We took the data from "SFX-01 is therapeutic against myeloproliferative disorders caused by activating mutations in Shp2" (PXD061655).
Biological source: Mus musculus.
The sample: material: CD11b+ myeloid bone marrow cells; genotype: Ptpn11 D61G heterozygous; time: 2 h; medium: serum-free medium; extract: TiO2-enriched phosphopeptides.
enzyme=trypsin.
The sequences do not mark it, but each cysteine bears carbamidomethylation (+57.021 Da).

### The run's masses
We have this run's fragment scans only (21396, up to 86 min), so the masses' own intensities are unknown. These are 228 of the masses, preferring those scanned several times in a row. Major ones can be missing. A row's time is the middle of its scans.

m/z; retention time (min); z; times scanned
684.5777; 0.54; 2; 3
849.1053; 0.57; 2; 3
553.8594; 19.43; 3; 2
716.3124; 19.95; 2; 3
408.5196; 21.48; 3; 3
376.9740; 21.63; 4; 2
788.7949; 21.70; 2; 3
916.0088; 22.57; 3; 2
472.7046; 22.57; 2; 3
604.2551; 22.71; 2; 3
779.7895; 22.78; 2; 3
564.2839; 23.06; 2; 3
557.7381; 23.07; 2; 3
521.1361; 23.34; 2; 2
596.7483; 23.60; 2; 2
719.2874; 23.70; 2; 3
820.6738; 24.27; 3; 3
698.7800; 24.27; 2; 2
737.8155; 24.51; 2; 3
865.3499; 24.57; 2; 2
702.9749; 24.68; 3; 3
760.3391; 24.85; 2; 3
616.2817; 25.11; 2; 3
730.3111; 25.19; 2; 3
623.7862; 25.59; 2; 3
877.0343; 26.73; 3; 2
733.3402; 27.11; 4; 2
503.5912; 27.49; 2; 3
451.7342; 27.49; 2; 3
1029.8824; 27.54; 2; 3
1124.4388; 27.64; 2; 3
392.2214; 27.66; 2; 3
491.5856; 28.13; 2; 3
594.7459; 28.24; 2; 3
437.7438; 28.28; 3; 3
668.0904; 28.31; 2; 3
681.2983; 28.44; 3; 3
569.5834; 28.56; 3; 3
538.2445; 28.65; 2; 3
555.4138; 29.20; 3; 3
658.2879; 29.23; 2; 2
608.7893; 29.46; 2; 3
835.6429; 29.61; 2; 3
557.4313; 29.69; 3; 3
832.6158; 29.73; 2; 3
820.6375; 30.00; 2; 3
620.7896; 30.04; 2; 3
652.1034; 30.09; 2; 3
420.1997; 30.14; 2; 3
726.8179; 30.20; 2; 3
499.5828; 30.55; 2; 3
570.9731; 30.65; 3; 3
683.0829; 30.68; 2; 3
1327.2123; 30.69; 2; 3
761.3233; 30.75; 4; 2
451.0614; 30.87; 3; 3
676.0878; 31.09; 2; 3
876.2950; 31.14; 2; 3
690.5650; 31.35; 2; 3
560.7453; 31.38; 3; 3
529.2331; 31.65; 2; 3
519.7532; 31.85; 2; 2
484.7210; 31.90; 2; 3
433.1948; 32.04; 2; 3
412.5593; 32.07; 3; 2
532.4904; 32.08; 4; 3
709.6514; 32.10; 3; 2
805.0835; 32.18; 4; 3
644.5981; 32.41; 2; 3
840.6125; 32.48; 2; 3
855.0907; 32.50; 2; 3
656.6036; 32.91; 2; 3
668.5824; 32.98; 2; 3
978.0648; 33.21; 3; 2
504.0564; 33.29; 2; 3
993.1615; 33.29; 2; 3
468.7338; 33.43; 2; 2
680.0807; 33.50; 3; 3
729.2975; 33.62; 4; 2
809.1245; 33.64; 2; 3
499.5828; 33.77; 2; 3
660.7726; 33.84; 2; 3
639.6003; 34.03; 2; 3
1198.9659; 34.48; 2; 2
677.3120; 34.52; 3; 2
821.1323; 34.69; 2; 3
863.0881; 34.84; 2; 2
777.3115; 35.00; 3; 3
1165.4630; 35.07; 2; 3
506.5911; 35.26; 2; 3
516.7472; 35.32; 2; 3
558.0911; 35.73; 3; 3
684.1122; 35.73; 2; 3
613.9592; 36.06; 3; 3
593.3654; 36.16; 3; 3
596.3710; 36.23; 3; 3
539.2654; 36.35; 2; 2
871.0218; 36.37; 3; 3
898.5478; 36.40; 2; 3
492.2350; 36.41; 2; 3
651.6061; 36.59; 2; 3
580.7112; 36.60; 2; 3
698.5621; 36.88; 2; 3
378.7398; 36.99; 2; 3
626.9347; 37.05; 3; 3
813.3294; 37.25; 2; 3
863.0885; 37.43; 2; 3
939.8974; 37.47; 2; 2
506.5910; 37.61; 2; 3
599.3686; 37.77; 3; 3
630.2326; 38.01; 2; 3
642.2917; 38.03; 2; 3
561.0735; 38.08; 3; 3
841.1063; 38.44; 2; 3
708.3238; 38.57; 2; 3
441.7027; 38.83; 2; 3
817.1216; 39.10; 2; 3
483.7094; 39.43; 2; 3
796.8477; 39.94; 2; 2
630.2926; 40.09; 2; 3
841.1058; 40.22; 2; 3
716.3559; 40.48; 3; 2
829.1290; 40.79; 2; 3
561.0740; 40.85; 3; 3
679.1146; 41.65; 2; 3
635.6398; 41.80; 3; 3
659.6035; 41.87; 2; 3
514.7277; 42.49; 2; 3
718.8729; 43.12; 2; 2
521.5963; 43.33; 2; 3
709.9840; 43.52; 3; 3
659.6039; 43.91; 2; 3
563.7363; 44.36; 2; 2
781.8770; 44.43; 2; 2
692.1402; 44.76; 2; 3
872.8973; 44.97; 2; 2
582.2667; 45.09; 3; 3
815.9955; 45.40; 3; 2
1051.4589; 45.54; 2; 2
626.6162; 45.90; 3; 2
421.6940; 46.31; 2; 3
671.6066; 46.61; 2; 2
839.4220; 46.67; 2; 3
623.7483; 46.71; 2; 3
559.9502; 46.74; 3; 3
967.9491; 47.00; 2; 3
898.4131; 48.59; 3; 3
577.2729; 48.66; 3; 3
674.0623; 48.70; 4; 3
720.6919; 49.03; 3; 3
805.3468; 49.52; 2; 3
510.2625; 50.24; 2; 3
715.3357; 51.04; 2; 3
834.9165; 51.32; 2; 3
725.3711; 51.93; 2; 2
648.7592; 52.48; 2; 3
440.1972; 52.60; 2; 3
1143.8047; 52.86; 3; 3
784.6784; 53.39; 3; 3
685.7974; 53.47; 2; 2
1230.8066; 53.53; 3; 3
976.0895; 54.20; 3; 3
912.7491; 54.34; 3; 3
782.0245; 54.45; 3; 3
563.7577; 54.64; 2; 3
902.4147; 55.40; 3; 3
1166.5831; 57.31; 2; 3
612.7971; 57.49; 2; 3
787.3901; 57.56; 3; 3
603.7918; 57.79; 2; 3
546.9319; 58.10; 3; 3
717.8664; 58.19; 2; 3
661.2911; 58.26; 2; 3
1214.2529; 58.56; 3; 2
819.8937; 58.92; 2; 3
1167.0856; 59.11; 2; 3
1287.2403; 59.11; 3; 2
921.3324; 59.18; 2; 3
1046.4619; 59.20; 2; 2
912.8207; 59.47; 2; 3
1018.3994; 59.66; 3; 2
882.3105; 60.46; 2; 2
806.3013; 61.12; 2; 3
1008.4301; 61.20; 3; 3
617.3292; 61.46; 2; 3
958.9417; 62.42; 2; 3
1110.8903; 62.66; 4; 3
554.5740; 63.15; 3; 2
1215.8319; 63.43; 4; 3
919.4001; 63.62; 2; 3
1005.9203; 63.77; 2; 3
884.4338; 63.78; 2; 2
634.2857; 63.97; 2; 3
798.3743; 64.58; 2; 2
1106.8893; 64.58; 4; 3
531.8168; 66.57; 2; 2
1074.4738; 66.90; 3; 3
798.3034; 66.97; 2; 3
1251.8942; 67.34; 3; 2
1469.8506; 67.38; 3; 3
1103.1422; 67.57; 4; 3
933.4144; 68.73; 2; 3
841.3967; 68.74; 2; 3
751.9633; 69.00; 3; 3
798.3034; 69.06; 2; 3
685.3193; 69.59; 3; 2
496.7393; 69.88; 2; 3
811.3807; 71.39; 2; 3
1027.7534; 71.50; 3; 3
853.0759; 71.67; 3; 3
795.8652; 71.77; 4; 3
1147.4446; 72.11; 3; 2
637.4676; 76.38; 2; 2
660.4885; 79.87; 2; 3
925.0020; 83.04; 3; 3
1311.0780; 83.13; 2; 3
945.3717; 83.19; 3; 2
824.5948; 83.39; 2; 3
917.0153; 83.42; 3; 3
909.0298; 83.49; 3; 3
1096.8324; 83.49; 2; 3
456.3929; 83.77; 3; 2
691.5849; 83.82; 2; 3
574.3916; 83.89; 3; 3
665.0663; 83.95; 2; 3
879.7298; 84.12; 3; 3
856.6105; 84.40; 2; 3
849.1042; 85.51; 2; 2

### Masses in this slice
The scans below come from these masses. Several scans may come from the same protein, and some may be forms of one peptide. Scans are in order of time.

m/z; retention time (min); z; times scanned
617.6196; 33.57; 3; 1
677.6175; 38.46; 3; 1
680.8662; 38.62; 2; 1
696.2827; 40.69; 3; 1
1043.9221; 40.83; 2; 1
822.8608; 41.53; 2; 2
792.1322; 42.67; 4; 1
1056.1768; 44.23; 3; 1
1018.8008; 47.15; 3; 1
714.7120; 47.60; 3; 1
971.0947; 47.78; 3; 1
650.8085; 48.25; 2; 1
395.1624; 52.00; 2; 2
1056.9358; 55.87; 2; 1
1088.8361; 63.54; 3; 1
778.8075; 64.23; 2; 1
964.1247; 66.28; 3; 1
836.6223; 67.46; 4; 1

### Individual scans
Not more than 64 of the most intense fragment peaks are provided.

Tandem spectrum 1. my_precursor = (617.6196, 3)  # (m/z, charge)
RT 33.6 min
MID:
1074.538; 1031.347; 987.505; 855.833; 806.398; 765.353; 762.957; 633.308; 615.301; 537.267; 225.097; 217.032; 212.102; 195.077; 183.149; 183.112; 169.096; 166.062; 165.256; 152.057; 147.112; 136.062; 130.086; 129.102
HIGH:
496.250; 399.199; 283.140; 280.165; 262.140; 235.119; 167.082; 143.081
Interpretation: AAAS(+79.97)PLGESGPSIHPHDK
How sure: 98%
Matched peaks:
m/z 496.25: y4+
m/z 143.08: b2+
m/z 262.14: y2+
m/z 399.20: y3+
m/z 235.12: internal-HP
m/z 283.14: b4-H3PO4+
m/z 129.10: y1-H2O+
m/z 147.11: y1+
m/z 1074.54: y10+
m/z 130.09: y1-NH3+
m/z 615.30: y5-H2O+
m/z 987.51: y9+
m/z 633.31: y5+

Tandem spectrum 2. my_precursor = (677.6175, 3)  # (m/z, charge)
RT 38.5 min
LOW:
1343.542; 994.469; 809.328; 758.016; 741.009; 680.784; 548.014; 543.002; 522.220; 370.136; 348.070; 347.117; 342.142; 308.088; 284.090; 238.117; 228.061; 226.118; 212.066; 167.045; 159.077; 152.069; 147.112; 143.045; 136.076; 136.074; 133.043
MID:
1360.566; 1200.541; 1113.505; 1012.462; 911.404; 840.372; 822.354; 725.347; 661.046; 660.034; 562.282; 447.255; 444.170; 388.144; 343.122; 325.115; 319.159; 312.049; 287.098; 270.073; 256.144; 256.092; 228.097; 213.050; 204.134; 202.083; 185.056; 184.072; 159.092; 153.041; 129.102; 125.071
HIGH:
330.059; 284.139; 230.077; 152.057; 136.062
Interpretation: NDGTPWCSTTADYDKDGK
How sure: 99%
Matched peaks:
m/z 230.08: b2+
m/z 204.13: y2+
m/z 1360.57: y12+
m/z 202.08: a2+
m/z 129.10: y1-H2O+
m/z 822.35: y14++
m/z 840.37: y7+
m/z 1200.54: y11+
m/z 287.10: b3+
m/z 447.26: y4+
m/z 911.40: y8+
m/z 444.17: internal-PWC
m/z 725.35: y6+
m/z 319.16: y3+
m/z 213.05: b2-NH3+
m/z 388.14: b4+
m/z 159.09: immonium W
m/z 1012.46: y9+
m/z 1113.51: y10+
m/z 562.28: y5+
m/z 270.07: b3-NH3+
m/z 370.14: b4-H2O+
m/z 212.07: b2-H2O+
m/z 1343.54: y12-NH3+
m/z 147.11: y1+
m/z 133.04: immonium C(cam)
m/z 136.08: immonium Y
m/z 522.22: internal-DYDK
m/z 680.78: y12++

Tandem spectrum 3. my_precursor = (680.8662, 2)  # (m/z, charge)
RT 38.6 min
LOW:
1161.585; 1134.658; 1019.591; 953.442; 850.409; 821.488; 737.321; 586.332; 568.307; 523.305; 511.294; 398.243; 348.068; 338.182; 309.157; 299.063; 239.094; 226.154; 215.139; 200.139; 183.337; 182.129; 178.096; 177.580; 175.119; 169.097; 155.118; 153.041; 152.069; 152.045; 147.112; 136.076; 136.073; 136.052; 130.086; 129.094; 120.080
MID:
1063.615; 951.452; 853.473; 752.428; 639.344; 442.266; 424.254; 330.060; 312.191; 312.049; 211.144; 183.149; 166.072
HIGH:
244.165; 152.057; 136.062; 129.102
Interpretation: KAPLTLAGS(+79.97)PTPK
How sure: 98%
Matched peaks:
m/z 129.10: y1-H2O+
m/z 244.17: y2+
m/z 853.47: y9-H3PO4+
m/z 1063.62: y11-H3PO4+
m/z 639.34: y7-H3PO4+
m/z 312.19: internal-PLT
m/z 442.27: y4+
m/z 752.43: y8-H3PO4+
m/z 424.25: y4-H2O+
m/z 951.45: y9+
m/z 568.31: y6-H3PO4+
m/z 1161.59: y11+
m/z 147.11: y1+
m/z 226.15: y2-H2O+
m/z 200.14: b2+
m/z 1019.59: b11-H3PO4+
m/z 737.32: y7+
m/z 850.41: y8+
m/z 1134.66: y12-H3PO4+
m/z 821.49: b9-H3PO4+
m/z 182.13: b2-H2O+
m/z 130.09: y1-NH3+

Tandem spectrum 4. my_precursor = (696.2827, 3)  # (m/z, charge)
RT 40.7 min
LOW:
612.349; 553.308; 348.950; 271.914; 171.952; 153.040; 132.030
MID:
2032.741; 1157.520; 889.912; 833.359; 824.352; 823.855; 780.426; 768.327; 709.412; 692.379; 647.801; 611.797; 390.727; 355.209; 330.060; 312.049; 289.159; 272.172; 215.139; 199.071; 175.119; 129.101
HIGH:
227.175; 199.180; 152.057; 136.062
Interpretation: LLEDS(+79.97)ES(+79.97)EDEAPPSRPR
How sure: 90%
Matched peaks:
m/z 199.18: a2+
m/z 227.18: b2+
m/z 709.41: y6+
m/z 272.17: y2+
m/z 355.21: y6++
m/z 390.73: y7++
m/z 692.38: y6-NH3+
m/z 611.80: y11-H3PO4++
m/z 175.12: y1+

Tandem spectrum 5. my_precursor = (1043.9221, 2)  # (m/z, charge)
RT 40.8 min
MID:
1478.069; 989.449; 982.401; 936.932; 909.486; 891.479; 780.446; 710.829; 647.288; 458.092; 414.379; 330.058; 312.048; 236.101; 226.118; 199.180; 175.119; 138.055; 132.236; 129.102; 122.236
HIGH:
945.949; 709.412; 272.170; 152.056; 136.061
The same neutral mass as scan 4, at another charge and at about the same time. Recurring here: that scan's y1+, y2+ and y6+.
Interpretation: LLEDS(+79.97)ES(+79.97)EDEAPPSRPR
How sure: 90%
Matched peaks:
m/z 709.41: y6+
m/z 272.17: y2+
m/z 780.45: y7+
m/z 175.12: y1+
m/z 891.48: y8-H2O+
m/z 909.49: y8+
m/z 199.18: a2+

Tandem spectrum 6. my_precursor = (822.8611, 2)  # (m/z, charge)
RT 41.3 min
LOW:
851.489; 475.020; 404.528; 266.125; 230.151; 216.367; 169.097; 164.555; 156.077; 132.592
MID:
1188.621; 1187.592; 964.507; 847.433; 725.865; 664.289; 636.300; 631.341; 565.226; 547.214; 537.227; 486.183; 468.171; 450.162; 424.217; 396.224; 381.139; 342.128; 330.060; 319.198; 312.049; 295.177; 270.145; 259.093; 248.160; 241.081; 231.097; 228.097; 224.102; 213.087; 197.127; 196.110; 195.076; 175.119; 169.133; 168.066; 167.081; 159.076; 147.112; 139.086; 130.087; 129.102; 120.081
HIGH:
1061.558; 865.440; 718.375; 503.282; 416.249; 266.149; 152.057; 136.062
Interpretation: EETGS(+79.97)PVFSQSPATK
How sure: 85%
Alternative assignments: EET(+79.97)GSPVFSQSPATK (confidence 10%)
Matched peaks for the first candidate:
m/z 865.44: y8+
m/z 416.25: y4+
m/z 718.38: y7+
m/z 503.28: y5+
m/z 1061.56: y10+
m/z 248.16: y2+
m/z 231.10: a2+
m/z 129.10: y1-H2O+
m/z 241.08: b2-H2O+
m/z 120.08: immonium F
m/z 169.13: internal-PV-CO
m/z 964.51: y9+
m/z 631.34: y6+
m/z 147.11: y1+
m/z 342.13: b3-H2O+
m/z 259.09: b2+
m/z 130.09: y1-NH3+
m/z 197.13: internal-PV
m/z 847.43: y8-H2O+
m/z 159.08: internal-TG
m/z 486.18: b5-H3PO4+
m/z 424.22: y8-H2O++
m/z 270.15: internal-PAT
m/z 319.20: y3+
m/z 169.10: internal-PA
m/z 230.15: y2-H2O+

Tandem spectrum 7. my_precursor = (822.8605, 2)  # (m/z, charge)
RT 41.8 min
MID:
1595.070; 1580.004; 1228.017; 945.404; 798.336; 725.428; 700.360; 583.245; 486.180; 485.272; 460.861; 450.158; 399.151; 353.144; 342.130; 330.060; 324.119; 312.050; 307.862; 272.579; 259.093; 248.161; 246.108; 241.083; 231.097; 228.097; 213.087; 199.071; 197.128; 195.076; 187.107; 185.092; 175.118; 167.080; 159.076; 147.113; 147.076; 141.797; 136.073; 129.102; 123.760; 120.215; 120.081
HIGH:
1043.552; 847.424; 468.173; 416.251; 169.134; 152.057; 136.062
Same precursor as scan 6. A modification may sit on another residue here, which would move the fragments between the two sites. Shared peaks include scan 6's b2+, y1+, y2+ and y4+.
Interpretation: EETGSPVFSQS(+79.97)PATK
How sure: 98%
Matched peaks:
m/z 416.25: y4+
m/z 1043.55: y10-H3PO4+
m/z 847.42: y8-H3PO4+
m/z 129.10: y1-H2O+
m/z 228.10: internal-TGS-H2O
m/z 945.40: y8+
m/z 231.10: a2+
m/z 241.08: b2-H2O+
m/z 485.27: y5-H3PO4+
m/z 798.34: y7+
m/z 120.08: immonium F
m/z 246.11: internal-TGS
m/z 342.13: b3-H2O+
m/z 486.18: b5-H2O+
m/z 700.36: y7-H3PO4+
m/z 147.11: y1+
m/z 248.16: y2+
m/z 259.09: b2+
m/z 399.15: b4-H2O+
m/z 583.25: y5+

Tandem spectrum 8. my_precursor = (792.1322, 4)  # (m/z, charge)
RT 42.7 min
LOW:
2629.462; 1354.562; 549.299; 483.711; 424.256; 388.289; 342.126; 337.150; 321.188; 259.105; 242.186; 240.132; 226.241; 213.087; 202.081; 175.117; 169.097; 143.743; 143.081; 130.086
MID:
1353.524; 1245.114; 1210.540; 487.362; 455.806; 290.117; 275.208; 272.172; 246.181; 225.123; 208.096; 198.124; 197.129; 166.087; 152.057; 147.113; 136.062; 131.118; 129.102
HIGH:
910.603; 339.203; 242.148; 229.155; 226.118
Interpretation: IQPQLPDEDGNHS(+79.97)DKEDEQPQVVVLKK
How sure: 90%
Matched peaks:
m/z 242.15: b2+
m/z 339.20: b3+
m/z 910.60: y8+
m/z 129.10: y1-H2O+
m/z 225.12: b2-NH3+
m/z 147.11: y1+
m/z 487.36: y4+
m/z 455.81: y8++
m/z 275.21: y2+
m/z 130.09: y1-NH3+
m/z 342.13: internal-PDE
m/z 321.19: b3-H2O+
m/z 424.26: internal-PQVV
m/z 388.29: y3+

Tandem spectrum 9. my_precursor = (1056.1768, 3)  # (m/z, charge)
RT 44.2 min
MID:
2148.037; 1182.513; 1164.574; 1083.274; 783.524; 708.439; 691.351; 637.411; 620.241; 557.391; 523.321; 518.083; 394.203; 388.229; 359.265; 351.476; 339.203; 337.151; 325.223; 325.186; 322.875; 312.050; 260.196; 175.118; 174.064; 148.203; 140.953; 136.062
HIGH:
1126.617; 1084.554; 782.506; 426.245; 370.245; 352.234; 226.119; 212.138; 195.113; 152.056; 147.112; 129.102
Interpretation: KIQPQLPDEDGNHS(+79.97)DKEDEQPQVVVLK with an M+1 precursor
How sure: 90%
Matched peaks:
m/z 129.10: y1-H2O+
m/z 370.25: b3+
m/z 782.51: y7+
m/z 352.23: b3-H2O+
m/z 147.11: y1+
m/z 708.44: b6+
m/z 260.20: y2+
m/z 359.27: y3+
m/z 325.19: internal-PQV
m/z 339.20: internal-IQP
m/z 523.32: internal-PQVVV

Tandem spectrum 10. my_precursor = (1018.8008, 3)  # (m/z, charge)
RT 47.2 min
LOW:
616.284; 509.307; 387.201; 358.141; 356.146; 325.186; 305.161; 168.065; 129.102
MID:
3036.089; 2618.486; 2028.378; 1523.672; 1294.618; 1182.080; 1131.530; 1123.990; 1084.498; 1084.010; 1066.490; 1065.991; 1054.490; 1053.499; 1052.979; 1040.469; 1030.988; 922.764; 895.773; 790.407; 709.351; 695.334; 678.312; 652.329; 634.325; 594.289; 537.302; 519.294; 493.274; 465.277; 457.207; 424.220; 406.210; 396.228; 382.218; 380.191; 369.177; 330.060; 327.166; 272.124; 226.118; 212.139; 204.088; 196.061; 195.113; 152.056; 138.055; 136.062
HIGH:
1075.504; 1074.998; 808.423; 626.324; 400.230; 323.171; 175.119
Interpretation: VGDPPQTLPEEPMEVQGAERTS(+79.97)PEPQR
How sure: 65%
Alternative assignments: VGDPPQTLPEEPMEVQGAERT(+79.97)SPEPQR (confidence 20%)
Matched peaks for the first candidate:
m/z 626.32: y5+
m/z 400.23: y3+
m/z 808.42: b8+
m/z 1075.50: y19-H3PO4++ isotope
m/z 323.17: internal-PPQ
m/z 1075.00: y19-H3PO4++
m/z 175.12: y1+
m/z 537.30: internal-PPQTL
m/z 272.12: b3+
m/z 226.12: internal-PQ
m/z 695.33: b7+
m/z 327.17: internal-PQT
m/z 790.41: b8-H2O+
m/z 1123.99: y19++
m/z 369.18: b4+
m/z 594.29: b6+
m/z 1131.53: b21++
m/z 1294.62: y23-H3PO4++
m/z 424.22: internal-PPQT
m/z 382.22: y3-H2O+
m/z 195.11: internal-PP
m/z 1182.08: y21-H3PO4++
m/z 678.31: b7-NH3+
m/z 387.20: internal-ERT
m/z 356.15: internal-PEE
m/z 129.10: a2+
m/z 358.14: internal-EPM

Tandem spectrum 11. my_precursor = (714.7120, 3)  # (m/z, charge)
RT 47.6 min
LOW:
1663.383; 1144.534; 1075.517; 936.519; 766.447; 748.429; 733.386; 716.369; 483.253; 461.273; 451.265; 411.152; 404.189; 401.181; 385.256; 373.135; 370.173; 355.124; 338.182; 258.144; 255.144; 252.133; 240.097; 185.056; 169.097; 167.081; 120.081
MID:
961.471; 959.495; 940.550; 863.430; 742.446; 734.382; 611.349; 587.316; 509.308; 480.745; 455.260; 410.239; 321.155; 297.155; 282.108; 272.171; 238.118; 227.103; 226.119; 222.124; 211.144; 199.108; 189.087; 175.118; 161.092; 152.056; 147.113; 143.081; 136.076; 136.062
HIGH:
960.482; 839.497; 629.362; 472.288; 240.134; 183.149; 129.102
Interpretation: EKPQALVTS(+79.97)PATPLPAGSGIK
How sure: 80%
Alternative assignments: EKPQALVT(+79.97)SPATPLPAGSGIK (confidence 20%)
Matched peaks for the first candidate:
m/z 629.36: y7+
m/z 839.50: y9+
m/z 129.10: y1-H2O+
m/z 240.13: b2-H2O+
m/z 226.12: internal-PAG
m/z 297.16: internal-PQA
m/z 940.55: y10+
m/z 410.24: internal-PQAL
m/z 509.31: internal-PQALV
m/z 611.35: y7-H2O+
m/z 147.11: y1+
m/z 455.26: a4+
m/z 742.45: y8+
m/z 370.17: internal-PAGSG
m/z 461.27: y5+
m/z 748.43: b7-H2O+
m/z 936.52: b9-H3PO4+
m/z 766.45: b7+
m/z 258.14: b2+
m/z 169.10: b3-H2O++
m/z 483.25: b4+

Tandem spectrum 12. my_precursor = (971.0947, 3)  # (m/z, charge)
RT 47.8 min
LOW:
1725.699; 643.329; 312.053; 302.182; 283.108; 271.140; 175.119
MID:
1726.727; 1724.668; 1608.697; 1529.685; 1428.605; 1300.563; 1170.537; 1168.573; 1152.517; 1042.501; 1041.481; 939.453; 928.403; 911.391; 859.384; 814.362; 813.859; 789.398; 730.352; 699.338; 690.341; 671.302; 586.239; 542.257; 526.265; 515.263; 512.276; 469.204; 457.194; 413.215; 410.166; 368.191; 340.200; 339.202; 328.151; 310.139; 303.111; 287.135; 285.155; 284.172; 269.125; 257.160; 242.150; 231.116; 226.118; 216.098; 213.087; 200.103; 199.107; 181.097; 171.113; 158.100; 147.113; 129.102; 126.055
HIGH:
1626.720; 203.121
Interpretation: MVGGGLQSAQASVPTEEELS(+79.97)STEEEHK with an M+1 precursor
How sure: 85%
Alternative assignments: MVGGGLQSAQASVPTEEELSS(+79.97)TEEEHK with an M+1 precursor (confidence 10%)
Matched peaks for the first candidate:
m/z 203.12: a2+
m/z 1626.72: y14-H3PO4+
m/z 928.40: y8-H3PO4+
m/z 814.36: y14-H3PO4++ isotope
m/z 1041.48: y9-H3PO4+
m/z 231.12: b2+
m/z 457.19: internal-PTEE
m/z 284.17: y2+
m/z 269.13: internal-QSA-H2O
m/z 310.14: internal-PTE-H2O
m/z 181.10: internal-PT-H2O
m/z 586.24: internal-PTEEE
m/z 1724.67: y14+
m/z 129.10: y1-H2O+
m/z 287.14: internal-QSA
m/z 285.16: internal-GGGL
m/z 147.11: y1+
m/z 413.22: y3+
m/z 542.26: y4+
m/z 199.11: internal-PT
m/z 200.10: internal-AQ
m/z 813.86: y14-H3PO4++
m/z 328.15: internal-PTE
m/z 859.38: y7+
m/z 1428.61: y12-H3PO4+
m/z 216.10: internal-QS
m/z 1529.69: y13-H3PO4+
m/z 171.11: internal-GL
m/z 1170.54: y10-H3PO4+
m/z 515.26: b6+
m/z 1168.57: b13-H2O+
m/z 730.35: b8+
m/z 671.30: y5+
m/z 242.15: internal-LQ
m/z 643.33: b7+
m/z 271.14: internal-AQA

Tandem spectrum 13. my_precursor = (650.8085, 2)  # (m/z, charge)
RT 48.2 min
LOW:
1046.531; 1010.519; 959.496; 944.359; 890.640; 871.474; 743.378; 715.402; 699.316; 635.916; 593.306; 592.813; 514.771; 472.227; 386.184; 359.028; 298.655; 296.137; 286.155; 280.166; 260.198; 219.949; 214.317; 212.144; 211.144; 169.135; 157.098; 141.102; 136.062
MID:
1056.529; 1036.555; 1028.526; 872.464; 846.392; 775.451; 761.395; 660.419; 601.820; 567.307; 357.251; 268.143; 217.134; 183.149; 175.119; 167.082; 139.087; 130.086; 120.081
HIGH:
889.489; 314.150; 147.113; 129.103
Interpretation: S(+79.97)PFNDRFPLK
How sure: 99%
Matched peaks:
m/z 314.15: b3-H3PO4+
m/z 889.49: y7+
m/z 129.10: y1-H2O+
m/z 147.11: y1+
m/z 601.82: parent-H3PO4++
m/z 130.09: y1-NH3+
m/z 357.25: y3+
m/z 660.42: y5+
m/z 1056.53: b9-H3PO4+
m/z 120.08: immonium F
m/z 846.39: b7-H3PO4+
m/z 872.46: y7-NH3+
m/z 567.31: y9++
m/z 183.15: internal-PL-CO
m/z 1036.56: y8+
m/z 167.08: b2-H3PO4+
m/z 775.45: y6+
m/z 871.47: y7-H2O+
m/z 699.32: b6-H3PO4+
m/z 472.23: b8-H3PO4++
m/z 211.14: internal-PL
m/z 260.20: y2+
m/z 944.36: b7+

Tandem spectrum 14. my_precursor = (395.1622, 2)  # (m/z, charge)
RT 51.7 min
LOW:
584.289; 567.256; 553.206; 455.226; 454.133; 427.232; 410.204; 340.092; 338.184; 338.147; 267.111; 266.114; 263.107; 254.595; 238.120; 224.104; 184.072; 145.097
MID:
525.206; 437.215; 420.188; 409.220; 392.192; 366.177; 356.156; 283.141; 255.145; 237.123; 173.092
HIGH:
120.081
Interpretation: not identified

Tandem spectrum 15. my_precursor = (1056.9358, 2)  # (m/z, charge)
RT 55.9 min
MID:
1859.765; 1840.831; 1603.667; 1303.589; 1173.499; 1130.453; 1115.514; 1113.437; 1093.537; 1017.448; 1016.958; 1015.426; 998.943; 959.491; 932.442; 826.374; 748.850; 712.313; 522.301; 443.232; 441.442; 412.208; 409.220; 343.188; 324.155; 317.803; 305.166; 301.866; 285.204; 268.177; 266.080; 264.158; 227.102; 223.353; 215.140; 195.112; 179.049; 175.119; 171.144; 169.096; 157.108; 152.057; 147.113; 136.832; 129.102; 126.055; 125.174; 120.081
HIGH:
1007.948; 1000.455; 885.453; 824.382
Interpretation: RWS(+79.97)GNESTDDFSELSFR
How sure: 99%
Matched peaks:
m/z 1007.95: parent-H3PO4++
m/z 885.45: y7+
m/z 1000.46: y8+
m/z 175.12: y1+
m/z 412.21: b3-H3PO4+
m/z 1130.45: b10-H3PO4+
m/z 1015.43: b9-H3PO4+
m/z 343.19: b2+
m/z 120.08: immonium F
m/z 522.30: y4+
m/z 1603.67: y14+
m/z 1303.59: y11+
m/z 409.22: y3+
m/z 1115.51: y9+
m/z 157.11: y1-H2O+
m/z 712.31: b6-H3PO4+
m/z 305.17: y2-NH3+

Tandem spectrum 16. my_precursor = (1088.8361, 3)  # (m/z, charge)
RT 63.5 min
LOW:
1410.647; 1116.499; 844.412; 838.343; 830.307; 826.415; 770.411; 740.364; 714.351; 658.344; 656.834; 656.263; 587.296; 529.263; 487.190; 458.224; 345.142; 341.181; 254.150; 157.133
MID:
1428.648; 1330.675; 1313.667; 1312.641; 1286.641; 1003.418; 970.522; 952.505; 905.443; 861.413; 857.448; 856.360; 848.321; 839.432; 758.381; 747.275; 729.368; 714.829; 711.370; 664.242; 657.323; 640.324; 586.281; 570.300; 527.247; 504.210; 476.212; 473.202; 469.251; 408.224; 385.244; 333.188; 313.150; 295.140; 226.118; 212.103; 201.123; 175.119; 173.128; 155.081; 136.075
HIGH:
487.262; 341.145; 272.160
Interpretation: TVAISDAAQLPQDYCTTPGGTLFSTT(+79.97)PGGTR with an M+1 precursor
How sure: 90%
Alternative assignments: TVAISDAAQLPQDYCTTPGGTLFS(+79.97)TTPGGTR with an M+1 precursor (confidence 5%)
Matched peaks for the first candidate:
m/z 487.26: y5+
m/z 341.15: internal-PQD
m/z 272.16: b3+
m/z 201.12: b2+
m/z 173.13: a2+
m/z 1330.68: y14-H3PO4+
m/z 1428.65: y14+
m/z 570.30: y6-H3PO4+
m/z 226.12: internal-PQ
m/z 970.52: b10+
m/z 711.37: b8-H2O+
m/z 640.32: b7-H2O+
m/z 504.21: internal-PQDY
m/z 856.36: y8+
m/z 1003.42: y9+
m/z 905.44: y9-H3PO4+
m/z 839.43: b9-H2O+
m/z 313.15: internal-TPGG
m/z 758.38: y8-H3PO4+
m/z 136.08: immonium Y
m/z 952.51: b10-H2O+
m/z 175.12: y1+
m/z 714.83: y14++
m/z 664.24: internal-PQDYC
m/z 212.10: internal-PGG
m/z 385.24: b4+
m/z 333.19: y3+
m/z 469.25: y5-H2O+
m/z 155.08: internal-PG
m/z 729.37: b8+
m/z 1410.65: y14-H2O+
m/z 1116.50: y10+
m/z 658.34: b7+
m/z 345.14: internal-SDAA
m/z 838.34: y8-H2O+
m/z 254.15: b3-H2O+
m/z 587.30: b6+

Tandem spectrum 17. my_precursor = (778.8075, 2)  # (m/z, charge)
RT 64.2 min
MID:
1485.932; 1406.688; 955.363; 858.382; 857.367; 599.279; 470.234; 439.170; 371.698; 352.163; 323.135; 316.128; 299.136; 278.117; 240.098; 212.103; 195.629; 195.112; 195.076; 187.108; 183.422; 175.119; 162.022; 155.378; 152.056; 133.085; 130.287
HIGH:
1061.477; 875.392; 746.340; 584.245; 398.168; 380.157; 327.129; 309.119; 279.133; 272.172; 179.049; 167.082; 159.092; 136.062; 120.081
Interpretation: (-17.03)-QNTAWEFEES(+79.97)PR
How sure: 99%
Matched peaks:
m/z 272.17: y2+
m/z 327.13: b3+
m/z 309.12: b3-H2O+
m/z 875.39: y7-H3PO4+
m/z 746.34: y6-H3PO4+
m/z 398.17: b4+
m/z 159.09: immonium W
m/z 1061.48: y8-H3PO4+
m/z 584.25: b5+
m/z 380.16: b4-H2O+
m/z 120.08: immonium F
m/z 599.28: y5-H3PO4+
m/z 470.23: y4-H3PO4+
m/z 299.14: a3+
m/z 175.12: y1+
m/z 316.13: internal-WE
m/z 955.36: y7-H2O+
m/z 439.17: y3+

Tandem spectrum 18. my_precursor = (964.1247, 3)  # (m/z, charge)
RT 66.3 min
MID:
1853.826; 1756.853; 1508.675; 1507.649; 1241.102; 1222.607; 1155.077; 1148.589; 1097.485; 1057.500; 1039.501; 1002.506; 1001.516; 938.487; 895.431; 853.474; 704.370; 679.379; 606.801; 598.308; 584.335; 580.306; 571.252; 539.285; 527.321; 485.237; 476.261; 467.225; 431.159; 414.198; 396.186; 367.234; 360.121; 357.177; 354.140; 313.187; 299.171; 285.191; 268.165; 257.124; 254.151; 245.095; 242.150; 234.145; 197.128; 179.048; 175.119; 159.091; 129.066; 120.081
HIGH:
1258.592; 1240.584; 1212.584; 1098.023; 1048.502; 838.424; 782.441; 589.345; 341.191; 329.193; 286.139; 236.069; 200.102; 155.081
Interpretation: GAALGDLVPSRPPSFS(+79.97)PCPAEDLFPGR
How sure: 70%
Alternative assignments: GAALGDLVPS(+79.97)RPPSFSPCPAEDLFPGR (confidence 15%); GAALGDLVPSRPPS(+79.97)FSPCPAEDLFPGR (confidence 10%)
Matched peaks for the first candidate:
m/z 200.10: b3+
m/z 1048.50: y19-H3PO4++
m/z 589.35: y5+
m/z 1258.59: y11+
m/z 1098.02: y20-H3PO4++
m/z 341.19: internal-PSR
m/z 155.08: internal-PG
m/z 329.19: y3+
m/z 286.14: internal-LGD
m/z 1240.58: y11-H2O+
m/z 1001.52: y9+
m/z 129.07: b2+
m/z 485.24: b6+
m/z 467.23: b6-H2O+
m/z 285.19: a4+
m/z 598.31: b7+
m/z 120.08: immonium F
m/z 357.18: internal-ALGD
m/z 704.37: y6+
m/z 313.19: b4+
m/z 1097.49: y19++
m/z 175.12: y1+
m/z 476.26: y4+
m/z 197.13: internal-VP
m/z 679.38: b8-H2O+
m/z 580.31: b7-H2O+
m/z 242.15: internal-ALG

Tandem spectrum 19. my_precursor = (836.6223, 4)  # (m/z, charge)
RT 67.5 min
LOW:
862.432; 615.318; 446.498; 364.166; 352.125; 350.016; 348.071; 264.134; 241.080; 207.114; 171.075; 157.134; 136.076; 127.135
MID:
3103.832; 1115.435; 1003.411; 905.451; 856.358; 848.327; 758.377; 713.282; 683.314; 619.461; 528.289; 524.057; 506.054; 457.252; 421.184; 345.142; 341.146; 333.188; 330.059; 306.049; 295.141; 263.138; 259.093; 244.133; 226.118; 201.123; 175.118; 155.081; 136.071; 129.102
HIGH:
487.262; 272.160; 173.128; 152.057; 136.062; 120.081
Interpretation: TVAIS(+79.97)DAAQLPQDYCTTPGGTLFS(+79.97)TTPGGTR
How sure: 15%
Alternative assignments: TVAISDAAQLPQDYCTT(+79.97)PGGTLFS(+79.97)TTPGGTR (confidence 10%); TVAIS(+79.97)DAAQLPQDYCTTPGGTLFSTT(+79.97)PGGTR (confidence 10%); TVAISDAAQLPQDYCTT(+79.97)PGGTLFSTT(+79.97)PGGTR (confidence 5%)
Matched peaks for the first candidate:
m/z 487.26: y5+
m/z 173.13: a2+
m/z 272.16: b3+
m/z 120.08: immonium F
m/z 201.12: b2+
m/z 341.15: internal-PQD
m/z 758.38: y8-H3PO4+
m/z 1003.41: y9+
m/z 905.45: y9-H3PO4+
m/z 856.36: y8+
m/z 175.12: y1+
m/z 333.19: y3+
m/z 244.13: y5++
m/z 352.13: internal-AIS(+79.97)
m/z 136.08: immonium Y

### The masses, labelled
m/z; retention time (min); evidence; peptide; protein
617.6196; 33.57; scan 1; AAAS(+79.97)PLGESGPSIHPHDK; Ctdp1
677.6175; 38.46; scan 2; NDGTPWCSTTADYDKDGK; Mmp9
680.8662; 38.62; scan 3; KAPLTLAGS(+79.97)PTPK; Wiz
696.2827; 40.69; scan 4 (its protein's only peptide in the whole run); LLEDS(+79.97)ES(+79.97)EDEAPPSRPR; Yju2 (rests on one peptide)
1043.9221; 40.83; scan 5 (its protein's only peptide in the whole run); LLEDS(+79.97)ES(+79.97)EDEAPPSRPR; Yju2 (rests on one peptide)
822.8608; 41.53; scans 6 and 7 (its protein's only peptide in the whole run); EETGSPVFSQS(+79.97)PATK; Nfam1 (rests on one peptide)
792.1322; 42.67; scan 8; IQPQLPDEDGNHS(+79.97)DKEDEQPQVVVLKK; Uncharacterized protein KIAA1143 homolog (Q8K039)
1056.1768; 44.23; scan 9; KIQPQLPDEDGNHS(+79.97)DKEDEQPQVVVLK with an M+1 precursor; Uncharacterized protein KIAA1143 homolog (Q8K039)
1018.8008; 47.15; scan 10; VGDPPQTLPEEPMEVQGAERTS(+79.97)PEPQR (site uncertain); Bag6
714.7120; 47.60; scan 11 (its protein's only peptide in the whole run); EKPQALVTS(+79.97)PATPLPAGSGIK (site uncertain); Cfdp1 (rests on one peptide)
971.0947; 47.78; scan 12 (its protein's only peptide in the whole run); MVGGGLQSAQASVPTEEELS(+79.97)STEEEHK with an M+1 precursor (site uncertain); Ptpn1 (rests on one peptide)
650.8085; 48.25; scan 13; S(+79.97)PFNDRFPLK; Pcf11
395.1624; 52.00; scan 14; unknown; -
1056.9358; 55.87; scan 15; RWS(+79.97)GNESTDDFSELSFR; Lrch4
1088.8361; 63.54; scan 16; TVAISDAAQLPQDYCTTPGGTLFSTT(+79.97)PGGTR with an M+1 precursor (site uncertain); Eif4ebp2
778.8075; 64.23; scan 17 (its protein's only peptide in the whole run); (-17.03)-QNTAWEFEES(+79.97)PR; Tnrc6c (rests on one peptide)
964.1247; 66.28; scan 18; GAALGDLVPSRPPSFS(+79.97)PCPAEDLFPGR (site uncertain); Lrch4
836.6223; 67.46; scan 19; TVAIS(+79.97)DAAQLPQDYCTTPGGTLFS(+79.97)TTPGGTR (only a guess); Eif4ebp2, if the peptide is right

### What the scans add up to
- Scans 8 and 9: 2 peptides of Uncharacterized protein KIAA1143 homolog (Q8K039). These scans cover residues 37-64 of its 155 residues.
- Scans 15 and 18: 2 peptides of Leucine-rich repeat and calponin homology domain-containing protein 4 (Lrch4, Q921G6). These scans cover residues 266-292 and 311-327 of its 680 residues.